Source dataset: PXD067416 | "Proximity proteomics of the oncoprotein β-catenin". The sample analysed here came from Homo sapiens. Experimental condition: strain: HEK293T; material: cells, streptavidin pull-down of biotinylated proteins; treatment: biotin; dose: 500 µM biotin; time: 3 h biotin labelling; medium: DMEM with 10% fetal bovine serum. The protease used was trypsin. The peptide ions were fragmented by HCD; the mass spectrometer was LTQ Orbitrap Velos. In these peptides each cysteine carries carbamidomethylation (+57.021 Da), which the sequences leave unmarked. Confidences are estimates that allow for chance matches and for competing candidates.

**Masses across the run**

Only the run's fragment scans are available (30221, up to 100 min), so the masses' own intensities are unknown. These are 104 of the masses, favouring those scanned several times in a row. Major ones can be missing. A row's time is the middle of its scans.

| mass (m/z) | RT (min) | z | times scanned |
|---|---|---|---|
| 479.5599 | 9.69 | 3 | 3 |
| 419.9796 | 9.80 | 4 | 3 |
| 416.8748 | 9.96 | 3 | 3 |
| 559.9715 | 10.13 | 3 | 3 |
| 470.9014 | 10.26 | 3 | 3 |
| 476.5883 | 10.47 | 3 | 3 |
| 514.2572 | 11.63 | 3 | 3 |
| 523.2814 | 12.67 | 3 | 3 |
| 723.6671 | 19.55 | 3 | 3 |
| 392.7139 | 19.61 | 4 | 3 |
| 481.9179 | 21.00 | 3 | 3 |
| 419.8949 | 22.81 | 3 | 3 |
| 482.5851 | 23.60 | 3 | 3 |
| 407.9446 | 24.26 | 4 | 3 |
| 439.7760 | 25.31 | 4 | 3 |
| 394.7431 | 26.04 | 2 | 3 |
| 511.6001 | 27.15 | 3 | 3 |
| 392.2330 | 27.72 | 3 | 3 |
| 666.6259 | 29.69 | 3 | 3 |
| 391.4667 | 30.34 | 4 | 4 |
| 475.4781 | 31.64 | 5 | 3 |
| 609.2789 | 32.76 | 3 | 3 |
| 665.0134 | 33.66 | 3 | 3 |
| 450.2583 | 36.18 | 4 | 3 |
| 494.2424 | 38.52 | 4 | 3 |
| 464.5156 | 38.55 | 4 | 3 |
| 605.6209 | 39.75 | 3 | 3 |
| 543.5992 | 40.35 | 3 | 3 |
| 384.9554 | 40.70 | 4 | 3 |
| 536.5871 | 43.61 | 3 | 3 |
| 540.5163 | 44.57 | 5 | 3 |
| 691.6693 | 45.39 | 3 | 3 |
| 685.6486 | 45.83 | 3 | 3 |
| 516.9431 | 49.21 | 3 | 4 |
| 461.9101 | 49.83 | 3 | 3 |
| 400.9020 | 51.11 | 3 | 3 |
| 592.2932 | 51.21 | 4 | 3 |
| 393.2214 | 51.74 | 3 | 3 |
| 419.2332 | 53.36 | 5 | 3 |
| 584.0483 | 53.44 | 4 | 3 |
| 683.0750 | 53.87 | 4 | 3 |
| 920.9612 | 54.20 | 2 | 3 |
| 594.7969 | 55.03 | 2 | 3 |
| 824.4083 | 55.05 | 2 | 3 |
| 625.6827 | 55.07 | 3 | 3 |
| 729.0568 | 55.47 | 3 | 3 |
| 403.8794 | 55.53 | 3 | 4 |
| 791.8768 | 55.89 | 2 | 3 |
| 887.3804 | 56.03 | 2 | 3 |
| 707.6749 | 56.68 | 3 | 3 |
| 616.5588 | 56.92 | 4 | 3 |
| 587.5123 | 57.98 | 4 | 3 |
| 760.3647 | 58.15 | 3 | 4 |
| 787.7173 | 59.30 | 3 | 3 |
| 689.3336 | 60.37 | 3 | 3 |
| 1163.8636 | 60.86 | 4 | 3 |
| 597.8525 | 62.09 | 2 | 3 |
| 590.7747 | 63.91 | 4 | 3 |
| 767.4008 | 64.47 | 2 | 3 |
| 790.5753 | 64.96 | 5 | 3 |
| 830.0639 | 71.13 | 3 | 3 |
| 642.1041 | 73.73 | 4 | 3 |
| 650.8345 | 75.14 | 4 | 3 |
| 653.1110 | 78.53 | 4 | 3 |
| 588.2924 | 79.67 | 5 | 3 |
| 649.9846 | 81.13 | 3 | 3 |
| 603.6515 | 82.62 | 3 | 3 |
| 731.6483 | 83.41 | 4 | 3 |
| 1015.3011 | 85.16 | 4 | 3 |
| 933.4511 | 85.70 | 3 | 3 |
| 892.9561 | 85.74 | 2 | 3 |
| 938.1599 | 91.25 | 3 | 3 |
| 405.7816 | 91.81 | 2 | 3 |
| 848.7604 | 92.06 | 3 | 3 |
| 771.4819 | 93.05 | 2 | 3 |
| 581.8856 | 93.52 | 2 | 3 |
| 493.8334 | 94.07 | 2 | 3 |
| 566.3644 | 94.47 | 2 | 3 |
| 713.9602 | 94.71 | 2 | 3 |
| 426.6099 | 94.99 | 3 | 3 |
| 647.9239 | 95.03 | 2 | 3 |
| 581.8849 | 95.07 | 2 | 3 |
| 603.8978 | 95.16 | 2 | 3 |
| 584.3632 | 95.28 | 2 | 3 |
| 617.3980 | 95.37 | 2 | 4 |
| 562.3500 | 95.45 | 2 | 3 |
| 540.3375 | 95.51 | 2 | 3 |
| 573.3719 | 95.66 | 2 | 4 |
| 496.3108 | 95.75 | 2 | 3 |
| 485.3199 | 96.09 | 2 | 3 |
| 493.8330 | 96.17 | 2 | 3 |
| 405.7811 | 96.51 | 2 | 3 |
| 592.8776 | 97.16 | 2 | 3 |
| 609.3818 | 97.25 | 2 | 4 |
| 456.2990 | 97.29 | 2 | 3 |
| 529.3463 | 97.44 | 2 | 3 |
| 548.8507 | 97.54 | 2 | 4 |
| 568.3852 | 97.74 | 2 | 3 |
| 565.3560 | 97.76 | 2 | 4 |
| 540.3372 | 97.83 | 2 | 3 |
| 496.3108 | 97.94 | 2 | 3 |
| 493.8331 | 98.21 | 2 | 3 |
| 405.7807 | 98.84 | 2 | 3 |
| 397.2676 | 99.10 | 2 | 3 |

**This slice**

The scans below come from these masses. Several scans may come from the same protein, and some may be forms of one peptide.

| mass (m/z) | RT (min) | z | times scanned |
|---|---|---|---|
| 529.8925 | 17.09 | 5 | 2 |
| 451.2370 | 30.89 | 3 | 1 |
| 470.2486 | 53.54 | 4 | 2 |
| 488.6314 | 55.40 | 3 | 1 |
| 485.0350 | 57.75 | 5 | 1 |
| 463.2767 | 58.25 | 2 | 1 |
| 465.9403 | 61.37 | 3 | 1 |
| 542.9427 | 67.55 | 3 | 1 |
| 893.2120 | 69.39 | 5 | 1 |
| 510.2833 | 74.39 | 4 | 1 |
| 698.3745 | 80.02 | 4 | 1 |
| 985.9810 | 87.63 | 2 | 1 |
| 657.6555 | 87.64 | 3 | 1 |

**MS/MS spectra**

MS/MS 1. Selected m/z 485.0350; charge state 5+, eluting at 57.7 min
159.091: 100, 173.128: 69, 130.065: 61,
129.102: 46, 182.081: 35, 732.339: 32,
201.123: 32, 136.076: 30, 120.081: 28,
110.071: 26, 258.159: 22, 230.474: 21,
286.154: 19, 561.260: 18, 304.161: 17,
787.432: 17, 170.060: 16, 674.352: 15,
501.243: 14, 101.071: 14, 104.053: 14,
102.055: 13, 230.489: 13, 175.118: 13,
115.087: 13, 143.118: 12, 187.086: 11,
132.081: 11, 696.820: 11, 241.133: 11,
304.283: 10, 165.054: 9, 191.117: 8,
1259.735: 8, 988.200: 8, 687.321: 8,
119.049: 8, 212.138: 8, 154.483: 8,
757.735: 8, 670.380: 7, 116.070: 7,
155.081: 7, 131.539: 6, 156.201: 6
Assignment: WVSQWASLAANHTRHDQEER
Confidence: 0.90
Annotation: {"159.091": "immonium W", "732.339": "y12²⁺", "110.071": "immonium H", "258.159": "a2", "286.154": "b2", "561.260": "y4", "304.161": "y2", "501.243": "b4", "101.071": "immonium Q", "102.055": "immonium E", "175.118": "y1", "696.820": "y11²⁺", "687.321": "b5"}

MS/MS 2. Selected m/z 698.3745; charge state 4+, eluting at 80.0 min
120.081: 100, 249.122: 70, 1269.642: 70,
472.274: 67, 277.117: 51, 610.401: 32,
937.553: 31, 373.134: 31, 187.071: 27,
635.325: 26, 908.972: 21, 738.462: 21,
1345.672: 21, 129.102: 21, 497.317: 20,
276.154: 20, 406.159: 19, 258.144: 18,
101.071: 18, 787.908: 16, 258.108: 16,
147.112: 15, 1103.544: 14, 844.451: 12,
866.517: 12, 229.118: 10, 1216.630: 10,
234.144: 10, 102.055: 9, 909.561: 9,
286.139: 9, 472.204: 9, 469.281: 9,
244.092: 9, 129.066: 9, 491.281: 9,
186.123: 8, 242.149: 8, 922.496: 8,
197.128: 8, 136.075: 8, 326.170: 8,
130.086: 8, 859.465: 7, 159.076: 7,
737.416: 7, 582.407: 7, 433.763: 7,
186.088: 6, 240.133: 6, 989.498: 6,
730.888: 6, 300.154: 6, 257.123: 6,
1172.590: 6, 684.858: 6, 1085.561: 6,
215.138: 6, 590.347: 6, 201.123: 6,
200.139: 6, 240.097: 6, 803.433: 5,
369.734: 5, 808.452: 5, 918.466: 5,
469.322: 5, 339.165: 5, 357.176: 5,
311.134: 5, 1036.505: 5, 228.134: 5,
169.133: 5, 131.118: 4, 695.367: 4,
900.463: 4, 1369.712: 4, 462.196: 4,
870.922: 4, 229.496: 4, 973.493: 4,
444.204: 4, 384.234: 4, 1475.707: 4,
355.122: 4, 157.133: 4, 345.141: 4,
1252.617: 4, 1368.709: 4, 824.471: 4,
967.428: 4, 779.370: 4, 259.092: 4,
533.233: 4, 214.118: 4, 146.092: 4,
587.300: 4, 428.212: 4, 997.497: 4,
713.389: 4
Assignment: IRNIIQQAIDAGEVPSYNAFVKESK
Confidence: 0.99
Annotation: {"120.081": "immonium F", "1269.642": "y11", "610.401": "b5", "937.553": "b8", "373.134": "DAGE internal", "635.325": "y11²⁺", "738.462": "b6", "129.102": "y1-H2O", "497.317": "b4", "101.071": "immonium Q", "258.108": "AGE internal", "147.112": "y1", "844.451": "b16-H2O²⁺", "866.517": "b7", "234.144": "y2", "102.055": "immonium E", "909.561": "a8", "286.139": "GEV internal", "469.281": "b8²⁺", "244.092": "DAG internal", "491.281": "y4", "922.496": "y8", "136.075": "immonium Y", "326.170": "EVP internal", "130.086": "y1-NH3", "737.416": "y6", "582.407": "a5", "433.763": "b7²⁺", "300.154": "AID internal", "1172.590": "y10", "684.858": "y12²⁺", "1085.561": "y9", "590.347": "y5", "240.097": "AGE-H2O internal", "369.734": "b6²⁺", "808.452": "y7", "918.466": "y17-H2O²⁺", "469.322": "a4", "357.176": "IDAG internal", "1369.712": "y12 isotope", "462.196": "PSYN internal", "870.922": "y16²⁺", "384.234": "b3", "1252.617": "y11-NH3", "1368.709": "y12", "533.233": "PSYNA internal", "428.212": "QAID internal"}

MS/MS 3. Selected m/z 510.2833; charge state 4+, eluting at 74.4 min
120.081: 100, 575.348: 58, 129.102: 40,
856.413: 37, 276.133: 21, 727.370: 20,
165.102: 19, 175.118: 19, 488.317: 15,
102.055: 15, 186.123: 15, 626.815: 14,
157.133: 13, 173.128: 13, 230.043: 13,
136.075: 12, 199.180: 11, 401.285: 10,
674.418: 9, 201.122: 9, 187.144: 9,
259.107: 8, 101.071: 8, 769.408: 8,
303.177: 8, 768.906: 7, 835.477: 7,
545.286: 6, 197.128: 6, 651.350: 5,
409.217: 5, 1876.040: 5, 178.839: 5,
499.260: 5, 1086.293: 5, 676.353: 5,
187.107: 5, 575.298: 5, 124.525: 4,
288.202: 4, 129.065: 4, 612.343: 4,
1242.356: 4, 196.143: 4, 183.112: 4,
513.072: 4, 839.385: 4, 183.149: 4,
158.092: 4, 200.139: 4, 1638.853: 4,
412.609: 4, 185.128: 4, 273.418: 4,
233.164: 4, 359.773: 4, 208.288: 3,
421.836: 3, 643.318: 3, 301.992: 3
Assignment: FQILGKVYSVLSDREQR
Confidence: 0.90
Annotation: {"120.081": "immonium F", "276.133": "b2", "175.118": "y1", "102.055": "immonium E", "626.815": "y10²⁺", "136.075": "immonium Y", "259.107": "b2-NH3", "101.071": "immonium Q", "769.408": "y13²⁺ isotope", "303.177": "y2", "768.906": "y13²⁺", "545.286": "y9²⁺", "676.353": "y11²⁺", "158.092": "y1-NH3"}
Looks chimeric with: NLRDIDEVSSLLR/3 at m/z 510.61, with y2 288.202, y3 401.285, y4 488.317, b4 499.260, y5 575.348, b5 612.343, y6 674.418, b6 727.370, b7 856.413

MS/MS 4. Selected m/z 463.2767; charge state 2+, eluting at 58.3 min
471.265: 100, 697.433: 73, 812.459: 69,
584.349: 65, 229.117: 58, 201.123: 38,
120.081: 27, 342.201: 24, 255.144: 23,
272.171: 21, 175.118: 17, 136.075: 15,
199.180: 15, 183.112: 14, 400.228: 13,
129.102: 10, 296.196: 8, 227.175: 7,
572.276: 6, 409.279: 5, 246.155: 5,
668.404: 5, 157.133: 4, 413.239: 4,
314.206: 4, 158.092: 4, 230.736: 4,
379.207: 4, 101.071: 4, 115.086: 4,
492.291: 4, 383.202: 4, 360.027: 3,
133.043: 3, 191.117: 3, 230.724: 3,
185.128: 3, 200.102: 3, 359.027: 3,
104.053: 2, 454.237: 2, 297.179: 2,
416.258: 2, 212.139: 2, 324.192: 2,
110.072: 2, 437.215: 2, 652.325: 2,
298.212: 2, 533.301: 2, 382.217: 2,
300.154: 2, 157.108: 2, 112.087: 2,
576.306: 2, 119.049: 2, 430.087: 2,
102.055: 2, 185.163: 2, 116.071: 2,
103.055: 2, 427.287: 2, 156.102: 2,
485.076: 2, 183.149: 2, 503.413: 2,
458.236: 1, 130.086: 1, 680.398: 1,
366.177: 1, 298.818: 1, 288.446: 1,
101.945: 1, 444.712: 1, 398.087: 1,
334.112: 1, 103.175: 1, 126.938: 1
Assignment: IDLLAQPR
Confidence: 0.99
Annotation: {"471.265": "y4", "697.433": "y6", "812.459": "y7", "584.349": "y5", "229.117": "b2", "201.123": "a2", "342.201": "b3", "255.144": "y2-NH3", "272.171": "y2", "175.118": "y1", "199.180": "LL-CO internal", "400.228": "y3", "227.175": "LL internal", "157.133": "LA-CO internal", "413.239": "DLLA internal", "314.206": "a3", "158.092": "y1-NH3", "101.071": "immonium Q", "383.202": "y3-NH3", "185.128": "LA internal", "200.102": "AQ internal", "454.237": "y4-NH3", "324.192": "b3-H2O", "298.212": "LLA internal", "382.217": "y3-H2O", "157.108": "y1-H2O", "112.087": "immonium R-NH3"}

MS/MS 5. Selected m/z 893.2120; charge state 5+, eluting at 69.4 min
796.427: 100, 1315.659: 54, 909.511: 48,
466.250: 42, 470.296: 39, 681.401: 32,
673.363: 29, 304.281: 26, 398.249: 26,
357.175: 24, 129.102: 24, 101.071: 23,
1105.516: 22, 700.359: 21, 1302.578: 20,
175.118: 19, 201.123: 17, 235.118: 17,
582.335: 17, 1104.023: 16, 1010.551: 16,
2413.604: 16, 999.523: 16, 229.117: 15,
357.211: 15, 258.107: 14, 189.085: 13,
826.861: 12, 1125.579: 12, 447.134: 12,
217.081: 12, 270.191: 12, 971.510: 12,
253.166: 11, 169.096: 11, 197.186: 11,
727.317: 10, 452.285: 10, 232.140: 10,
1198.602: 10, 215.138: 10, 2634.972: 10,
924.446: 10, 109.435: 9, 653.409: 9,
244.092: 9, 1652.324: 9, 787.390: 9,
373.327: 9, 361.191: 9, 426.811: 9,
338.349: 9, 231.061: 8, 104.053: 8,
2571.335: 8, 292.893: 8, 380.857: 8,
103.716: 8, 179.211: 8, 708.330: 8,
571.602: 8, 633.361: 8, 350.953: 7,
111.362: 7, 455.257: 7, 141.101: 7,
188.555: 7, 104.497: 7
Assignment: IRQPSVDLTDDDQTSSVPHSAISDIMSSDQETYSCKPHGR as its M+2 isotope
Confidence: 0.45
Competing matches: IRQPSVDLTDDDQTSSVPHSAISDIMSSDQ(+0.98)ETYSCKPHGR as its M+1 isotope - 0.40
Either deamidation, or the instrument picked a heavier isotope.
Annotation for the leading candidate: {"796.427": "b7", "909.511": "b8", "466.250": "y4", "681.401": "b6", "398.249": "b3", "101.071": "immonium Q", "1105.516": "y9", "175.118": "y1", "582.335": "b5", "1010.551": "b9", "1125.579": "b10", "447.134": "TDDD internal", "270.191": "b2", "253.166": "b2-NH3", "232.140": "y2", "653.409": "a6", "104.053": "immonium M", "455.257": "b8²⁺"}

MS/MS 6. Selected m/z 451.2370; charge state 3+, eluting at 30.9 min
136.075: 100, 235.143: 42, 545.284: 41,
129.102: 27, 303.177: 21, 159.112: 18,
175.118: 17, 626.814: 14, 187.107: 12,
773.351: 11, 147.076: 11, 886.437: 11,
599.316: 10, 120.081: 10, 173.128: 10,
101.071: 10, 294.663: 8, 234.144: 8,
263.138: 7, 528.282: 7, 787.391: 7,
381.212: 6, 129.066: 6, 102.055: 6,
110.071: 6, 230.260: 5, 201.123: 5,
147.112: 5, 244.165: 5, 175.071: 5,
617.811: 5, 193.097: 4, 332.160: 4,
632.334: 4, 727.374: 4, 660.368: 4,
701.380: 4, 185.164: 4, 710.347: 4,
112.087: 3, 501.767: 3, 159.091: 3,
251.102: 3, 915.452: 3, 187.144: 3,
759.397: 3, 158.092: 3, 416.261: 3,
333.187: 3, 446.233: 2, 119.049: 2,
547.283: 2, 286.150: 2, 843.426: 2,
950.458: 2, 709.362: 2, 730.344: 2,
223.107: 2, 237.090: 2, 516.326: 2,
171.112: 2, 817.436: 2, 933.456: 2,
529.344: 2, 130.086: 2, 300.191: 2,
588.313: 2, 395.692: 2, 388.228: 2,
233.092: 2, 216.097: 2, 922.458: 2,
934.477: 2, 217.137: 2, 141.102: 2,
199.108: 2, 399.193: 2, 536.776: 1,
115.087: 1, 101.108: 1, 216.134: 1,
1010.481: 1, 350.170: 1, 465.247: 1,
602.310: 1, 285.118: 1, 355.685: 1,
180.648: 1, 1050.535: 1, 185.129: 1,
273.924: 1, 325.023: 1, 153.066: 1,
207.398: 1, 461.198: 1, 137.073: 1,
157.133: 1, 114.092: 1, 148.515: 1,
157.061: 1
Relative to scan 3, the neutral mass is about 686.41 Da lighter. The peaks in common include scan 3's y1, y2, y9²⁺ and y10²⁺.
Assignment: VYSVLSDREQR
Confidence: 0.99
Annotation: {"136.075": "immonium Y", "235.143": "a2", "545.284": "y9²⁺", "303.177": "y2", "159.112": "SV-CO internal", "175.118": "y1", "626.814": "y10²⁺", "187.107": "SV internal", "773.351": "y6-NH3", "886.437": "y7-NH3", "173.128": "LS-CO internal", "101.071": "immonium Q", "294.663": "y4²⁺", "263.138": "b2", "102.055": "immonium E", "201.123": "LS internal", "617.811": "y10-H2O²⁺", "332.160": "b3-H2O", "112.087": "immonium R-NH3", "501.767": "y8²⁺", "251.102": "YS internal", "158.092": "y1-NH3", "286.150": "y2-NH3", "223.107": "YS-CO internal", "300.191": "SVL internal", "588.313": "y4", "395.692": "y6²⁺", "233.092": "YS-H2O internal", "536.776": "y9-NH3²⁺", "350.170": "b3"}

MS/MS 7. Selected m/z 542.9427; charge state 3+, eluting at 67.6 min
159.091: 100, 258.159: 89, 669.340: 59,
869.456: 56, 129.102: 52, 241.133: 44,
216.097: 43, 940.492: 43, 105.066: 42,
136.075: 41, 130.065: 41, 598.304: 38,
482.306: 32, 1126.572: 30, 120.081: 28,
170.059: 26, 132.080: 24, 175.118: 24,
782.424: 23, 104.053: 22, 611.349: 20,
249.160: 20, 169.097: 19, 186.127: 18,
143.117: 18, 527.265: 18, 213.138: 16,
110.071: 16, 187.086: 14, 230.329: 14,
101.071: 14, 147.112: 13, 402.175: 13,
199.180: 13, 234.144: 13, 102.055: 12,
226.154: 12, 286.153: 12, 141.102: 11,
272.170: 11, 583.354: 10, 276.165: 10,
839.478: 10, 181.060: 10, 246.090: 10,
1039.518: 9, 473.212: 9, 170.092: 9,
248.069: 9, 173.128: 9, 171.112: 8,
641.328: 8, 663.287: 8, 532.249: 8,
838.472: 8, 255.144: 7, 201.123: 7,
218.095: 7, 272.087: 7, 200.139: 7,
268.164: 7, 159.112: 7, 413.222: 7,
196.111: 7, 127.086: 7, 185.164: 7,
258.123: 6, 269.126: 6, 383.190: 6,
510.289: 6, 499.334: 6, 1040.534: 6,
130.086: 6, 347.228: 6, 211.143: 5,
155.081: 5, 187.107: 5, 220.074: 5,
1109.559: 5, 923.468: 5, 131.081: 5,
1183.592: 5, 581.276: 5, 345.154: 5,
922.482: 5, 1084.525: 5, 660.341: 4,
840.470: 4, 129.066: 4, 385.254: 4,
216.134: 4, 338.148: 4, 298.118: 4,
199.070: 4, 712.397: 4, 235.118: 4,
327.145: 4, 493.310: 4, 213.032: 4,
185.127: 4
Assignment: WVSQWASLAANHTR
Confidence: 0.99
Annotation: {"159.091": "immonium W", "258.159": "a2", "669.340": "y6", "869.456": "y8", "940.492": "y9", "598.304": "y5", "1126.572": "y10", "175.118": "y1", "782.424": "y7", "527.265": "y4", "110.071": "immonium H", "101.071": "immonium Q", "402.175": "SQW internal", "286.153": "b2", "276.165": "y2", "413.222": "y3", "923.468": "y9-NH3", "581.276": "y5-NH3", "345.154": "WAS internal", "922.482": "y9-H2O", "327.145": "WAS-H2O internal"}
Looks chimeric with: NMNLPEIPR/2 at m/z 542.28, with b2 246.090, y2 272.170, y3 385.254, b4 473.212, y5 611.349, y7 838.472

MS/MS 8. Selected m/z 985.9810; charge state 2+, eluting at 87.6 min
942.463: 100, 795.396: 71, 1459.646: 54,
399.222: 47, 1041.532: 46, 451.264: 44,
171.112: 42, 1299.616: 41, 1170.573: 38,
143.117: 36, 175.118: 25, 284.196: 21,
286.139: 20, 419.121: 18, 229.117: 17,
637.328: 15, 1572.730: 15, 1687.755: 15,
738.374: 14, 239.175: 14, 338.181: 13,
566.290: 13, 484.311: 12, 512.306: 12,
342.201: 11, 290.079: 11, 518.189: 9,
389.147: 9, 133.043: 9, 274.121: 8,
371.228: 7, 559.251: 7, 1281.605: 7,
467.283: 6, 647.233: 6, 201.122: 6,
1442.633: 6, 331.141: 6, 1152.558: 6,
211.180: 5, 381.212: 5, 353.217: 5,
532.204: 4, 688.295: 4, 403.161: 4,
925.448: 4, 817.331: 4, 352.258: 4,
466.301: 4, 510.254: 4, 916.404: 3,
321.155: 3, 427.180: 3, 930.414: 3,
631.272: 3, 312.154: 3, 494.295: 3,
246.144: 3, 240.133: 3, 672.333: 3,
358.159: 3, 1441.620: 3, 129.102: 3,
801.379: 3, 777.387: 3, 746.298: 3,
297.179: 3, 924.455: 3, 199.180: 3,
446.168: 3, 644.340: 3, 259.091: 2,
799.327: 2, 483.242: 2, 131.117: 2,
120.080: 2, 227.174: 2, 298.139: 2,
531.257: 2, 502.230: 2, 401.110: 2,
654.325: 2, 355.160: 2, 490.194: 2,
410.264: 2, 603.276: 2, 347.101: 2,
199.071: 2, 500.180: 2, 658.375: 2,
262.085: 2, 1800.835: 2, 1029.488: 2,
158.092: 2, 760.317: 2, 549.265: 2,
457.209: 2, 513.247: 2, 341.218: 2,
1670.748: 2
Assignment: GLLDLCEEVFGTADLYR
Confidence: 0.99
Annotation: {"942.463": "y8", "795.396": "y7", "1459.646": "y12", "399.222": "b4", "1041.532": "y9", "451.264": "y3", "171.112": "b2", "1299.616": "y11", "1170.573": "y10", "143.117": "a2", "175.118": "y1", "284.196": "b3", "419.121": "CEE internal", "229.117": "LD internal", "637.328": "y5", "1572.730": "y13", "1687.755": "y14", "738.374": "y6", "338.181": "y2", "566.290": "y4", "484.311": "a5", "512.306": "b5", "342.201": "LLD internal", "290.079": "CE internal", "518.189": "DLCE internal", "389.147": "DLC internal", "133.043": "immonium C(cam)", "274.121": "LC internal", "371.228": "a4", "1281.605": "y11-H2O", "201.122": "LD-CO internal", "1152.558": "y10-H2O", "381.212": "b4-H2O", "532.204": "LCEE internal", "403.161": "LCE internal", "321.155": "y2-NH3", "930.414": "b8", "494.295": "b5-H2O", "672.333": "b6", "358.159": "EEV internal", "801.379": "b7", "777.387": "y7-H2O", "924.455": "y8-H2O", "199.180": "LL-CO internal", "644.340": "a6", "259.091": "EE internal", "120.080": "immonium F", "227.174": "LL internal", "502.230": "LDLC internal", "401.110": "CEE-H2O internal", "654.325": "b6-H2O", "262.085": "CE-CO internal", "1800.835": "y15", "1029.488": "b9", "158.092": "y1-NH3", "549.265": "y4-NH3"}

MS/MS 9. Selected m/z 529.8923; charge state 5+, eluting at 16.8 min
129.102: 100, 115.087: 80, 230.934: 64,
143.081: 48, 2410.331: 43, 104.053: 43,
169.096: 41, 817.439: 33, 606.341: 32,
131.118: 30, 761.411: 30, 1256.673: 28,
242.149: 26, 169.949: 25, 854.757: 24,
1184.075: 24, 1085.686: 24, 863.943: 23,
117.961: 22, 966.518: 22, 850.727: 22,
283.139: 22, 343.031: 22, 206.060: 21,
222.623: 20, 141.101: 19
Assignment: unassigned

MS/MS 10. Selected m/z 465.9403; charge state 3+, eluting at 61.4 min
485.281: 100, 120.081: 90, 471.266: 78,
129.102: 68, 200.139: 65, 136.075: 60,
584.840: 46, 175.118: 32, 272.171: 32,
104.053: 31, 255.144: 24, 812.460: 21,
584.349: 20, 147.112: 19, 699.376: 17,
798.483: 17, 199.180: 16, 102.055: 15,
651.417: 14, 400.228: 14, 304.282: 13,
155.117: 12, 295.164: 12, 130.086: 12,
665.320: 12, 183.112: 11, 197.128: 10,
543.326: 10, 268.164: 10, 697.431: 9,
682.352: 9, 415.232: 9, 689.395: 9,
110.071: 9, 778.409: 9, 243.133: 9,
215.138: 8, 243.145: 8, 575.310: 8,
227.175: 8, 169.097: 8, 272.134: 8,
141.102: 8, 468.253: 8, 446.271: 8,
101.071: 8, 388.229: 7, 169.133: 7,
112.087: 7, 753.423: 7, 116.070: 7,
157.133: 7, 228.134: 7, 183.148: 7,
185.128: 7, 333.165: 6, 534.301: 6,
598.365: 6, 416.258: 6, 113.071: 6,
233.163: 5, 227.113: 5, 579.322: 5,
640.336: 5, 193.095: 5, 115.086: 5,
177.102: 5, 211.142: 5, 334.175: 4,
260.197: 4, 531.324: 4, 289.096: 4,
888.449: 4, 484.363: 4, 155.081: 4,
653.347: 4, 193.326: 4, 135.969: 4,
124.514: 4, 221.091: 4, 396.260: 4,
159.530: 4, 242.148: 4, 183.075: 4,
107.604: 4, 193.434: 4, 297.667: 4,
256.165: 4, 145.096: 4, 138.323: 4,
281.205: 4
Compared with scan 4, the neutral mass is about 470.26 Da heavier. Shared peaks include that scan's y1, y2, y3 and y6. Shifted by that mass: that scan's b2 to 699.376 (b6 here), b3 to 812.460 (b7 here).
Assignment: NISRIDLLAQPR
Confidence: 0.99
Annotation: {"471.266": "b4", "200.139": "a2", "584.840": "y10²⁺", "175.118": "y1", "272.171": "y2", "255.144": "y2-NH3", "812.460": "b7", "584.349": "b5", "699.376": "b6", "400.228": "y3", "697.431": "y6", "682.352": "b6-NH3", "101.071": "immonium Q", "112.087": "immonium R-NH3", "228.134": "b2"}

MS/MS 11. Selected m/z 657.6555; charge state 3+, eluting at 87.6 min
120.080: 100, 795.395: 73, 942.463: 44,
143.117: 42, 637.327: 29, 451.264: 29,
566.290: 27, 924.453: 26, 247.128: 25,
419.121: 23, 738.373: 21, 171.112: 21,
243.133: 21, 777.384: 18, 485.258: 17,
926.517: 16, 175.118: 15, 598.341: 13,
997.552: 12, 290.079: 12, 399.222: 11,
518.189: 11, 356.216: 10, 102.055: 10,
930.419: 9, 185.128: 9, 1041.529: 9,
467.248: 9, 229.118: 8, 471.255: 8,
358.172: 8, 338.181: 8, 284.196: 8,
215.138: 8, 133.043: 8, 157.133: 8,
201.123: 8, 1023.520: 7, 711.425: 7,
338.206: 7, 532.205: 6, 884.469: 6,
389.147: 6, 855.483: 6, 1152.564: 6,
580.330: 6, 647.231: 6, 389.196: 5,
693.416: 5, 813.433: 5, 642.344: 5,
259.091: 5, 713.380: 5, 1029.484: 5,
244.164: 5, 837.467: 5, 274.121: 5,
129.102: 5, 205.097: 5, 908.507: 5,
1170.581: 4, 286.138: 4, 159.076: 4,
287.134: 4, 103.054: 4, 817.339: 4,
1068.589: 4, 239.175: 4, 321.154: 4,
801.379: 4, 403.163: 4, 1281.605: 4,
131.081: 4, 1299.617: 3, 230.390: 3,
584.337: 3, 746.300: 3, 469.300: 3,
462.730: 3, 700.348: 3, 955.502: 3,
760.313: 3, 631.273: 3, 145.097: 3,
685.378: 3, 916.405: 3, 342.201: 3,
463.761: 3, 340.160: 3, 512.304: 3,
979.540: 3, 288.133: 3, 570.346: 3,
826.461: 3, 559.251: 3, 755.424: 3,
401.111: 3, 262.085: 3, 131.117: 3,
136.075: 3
The same neutral mass as scan 8, in a different charge state and at about the same time. Shared peaks include scan 8's y4, y5, y6, y7, y8, y9, y10 and y11.
Assignment: GLLDLCEEVFGTADLYR
Confidence: 0.99
Annotation: {"120.080": "immonium F", "795.395": "y7", "942.463": "y8", "143.117": "a2", "637.327": "y5", "451.264": "y3", "566.290": "y4", "924.453": "y8-H2O", "419.121": "CEE internal", "738.373": "y6", "171.112": "b2", "777.384": "y7-H2O", "175.118": "y1", "290.079": "CE internal", "399.222": "b4", "518.189": "DLCE internal", "102.055": "immonium E", "930.419": "b8", "1041.529": "y9", "229.118": "LD internal", "338.181": "y2", "284.196": "b3", "133.043": "immonium C(cam)", "201.123": "LD-CO internal", "1023.520": "y9-H2O", "532.205": "LCEE internal", "389.147": "DLC internal", "1152.564": "y10-H2O", "389.196": "y7-H2O²⁺", "259.091": "EE internal", "1029.484": "b9", "274.121": "LC internal", "205.097": "FG internal", "1170.581": "y10", "159.076": "GT internal", "321.154": "y2-NH3", "801.379": "b7", "403.163": "LCE internal", "1281.605": "y11-H2O", "131.081": "GT-CO internal", "1299.617": "y11", "462.730": "y8-H2O²⁺", "342.201": "LLD internal", "512.304": "b5", "401.111": "CEE-H2O internal", "262.085": "CE-CO internal", "136.075": "immonium Y"}
Looks chimeric with: ELIEIISGAAALD/2 at m/z 657.86, with b2 243.133, y2 247.128, b3 356.216, b4 485.258, b5 598.341, b6 711.425, b8 855.483, b9 926.517, b10 997.552, b11 1068.589

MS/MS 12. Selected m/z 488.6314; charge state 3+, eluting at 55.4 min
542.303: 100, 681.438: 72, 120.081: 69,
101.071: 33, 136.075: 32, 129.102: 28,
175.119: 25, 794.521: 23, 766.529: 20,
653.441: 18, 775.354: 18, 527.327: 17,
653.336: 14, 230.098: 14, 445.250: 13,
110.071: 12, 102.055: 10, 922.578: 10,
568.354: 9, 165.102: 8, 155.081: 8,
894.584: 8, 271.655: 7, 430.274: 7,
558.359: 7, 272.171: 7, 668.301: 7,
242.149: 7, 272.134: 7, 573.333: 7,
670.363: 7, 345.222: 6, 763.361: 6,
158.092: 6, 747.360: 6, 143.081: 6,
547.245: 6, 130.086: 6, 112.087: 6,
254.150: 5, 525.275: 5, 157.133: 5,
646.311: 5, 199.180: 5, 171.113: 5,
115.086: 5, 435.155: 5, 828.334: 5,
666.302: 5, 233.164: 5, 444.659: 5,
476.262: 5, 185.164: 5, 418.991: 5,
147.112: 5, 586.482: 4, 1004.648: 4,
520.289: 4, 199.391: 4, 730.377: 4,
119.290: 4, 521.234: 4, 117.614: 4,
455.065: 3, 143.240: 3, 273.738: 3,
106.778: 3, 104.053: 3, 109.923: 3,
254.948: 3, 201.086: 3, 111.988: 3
Assignment: ILRGLGAIQPGVNR
Confidence: 0.90
Annotation: {"542.303": "y5", "681.438": "b7", "101.071": "immonium Q", "175.119": "y1", "794.521": "b8", "766.529": "a8", "653.441": "a7", "653.336": "y6-NH3", "445.250": "y4", "922.578": "b9", "894.584": "a9", "271.655": "y5²⁺", "242.149": "LGA internal", "272.134": "y2-NH3", "670.363": "y6", "158.092": "y1-NH3", "112.087": "immonium R-NH3", "254.150": "PGV internal", "525.275": "y5-NH3", "199.180": "a2"}

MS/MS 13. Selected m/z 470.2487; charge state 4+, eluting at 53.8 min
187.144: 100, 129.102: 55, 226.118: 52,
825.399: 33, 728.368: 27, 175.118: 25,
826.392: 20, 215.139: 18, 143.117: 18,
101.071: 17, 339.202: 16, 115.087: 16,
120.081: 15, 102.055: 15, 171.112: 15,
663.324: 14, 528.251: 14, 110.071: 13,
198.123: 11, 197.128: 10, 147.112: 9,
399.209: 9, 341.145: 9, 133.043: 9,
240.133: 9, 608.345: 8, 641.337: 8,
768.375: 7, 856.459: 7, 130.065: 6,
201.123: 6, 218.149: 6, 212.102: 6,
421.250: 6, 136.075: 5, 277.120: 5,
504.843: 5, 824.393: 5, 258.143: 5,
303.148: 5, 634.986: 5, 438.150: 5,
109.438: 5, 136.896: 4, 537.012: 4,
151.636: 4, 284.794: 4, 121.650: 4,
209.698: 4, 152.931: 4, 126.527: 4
Assignment: TLPQLPNEEKSLESHR
Confidence: 0.99
Annotation: {"187.144": "a2", "728.368": "y6", "175.118": "y1", "215.139": "b2", "101.071": "immonium Q", "339.202": "LPQ internal", "102.055": "immonium E", "663.324": "y11²⁺", "528.251": "y4", "110.071": "immonium H", "197.128": "b2-H2O", "399.209": "y3", "341.145": "PNE internal", "641.337": "y5", "856.459": "y7"}

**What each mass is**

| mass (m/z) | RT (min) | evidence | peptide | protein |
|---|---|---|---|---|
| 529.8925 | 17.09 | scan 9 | not assigned | - |
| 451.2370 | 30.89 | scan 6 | VYSVLSDREQR | DNAJC9 |
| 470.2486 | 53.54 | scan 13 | TLPQLPNEEKSLESHR | CEP170 |
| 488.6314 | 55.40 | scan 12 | ILRGLGAIQPGVNR | DACH1 (or a close relative) |
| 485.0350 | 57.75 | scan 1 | WVSQWASLAANHTRHDQEER | CEP170 |
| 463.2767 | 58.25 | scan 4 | IDLLAQPR | CEP170 |
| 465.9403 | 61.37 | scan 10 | NISRIDLLAQPR | CEP170 |
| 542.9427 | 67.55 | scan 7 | WVSQWASLAANHTR | CEP170 |
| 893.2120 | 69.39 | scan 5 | IRQPSVDLTDDDQTSSVPHSAISDIMSSDQETYSCKPHGR as its M+2 isotope (uncertain) | CEP170 |
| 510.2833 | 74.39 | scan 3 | FQILGKVYSVLSDREQR | DNAJC9 |
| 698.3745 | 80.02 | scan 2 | IRNIIQQAIDAGEVPSYNAFVKESK | DNAJC9 |
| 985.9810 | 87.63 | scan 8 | GLLDLCEEVFGTADLYR | DNAJC9 |
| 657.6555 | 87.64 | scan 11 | GLLDLCEEVFGTADLYR | DNAJC9 |

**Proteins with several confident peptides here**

- Scans 1, 4, 5, 7, 10 and 13: 6 peptides of Centrosomal protein of 170 kDa (CEP170, Q5SW79). These scans cover residues 583-602, 644-659, 1015-1054 and 1143-1154 of its 1584 residues.
- Scans 2, 3, 6, 8 and 11: 4 peptides of DnaJ homolog subfamily C member 9 (DNAJC9, Q8WXX5). These scans cover residues 2-18, 59-75 and 159-183 of its 260 residues.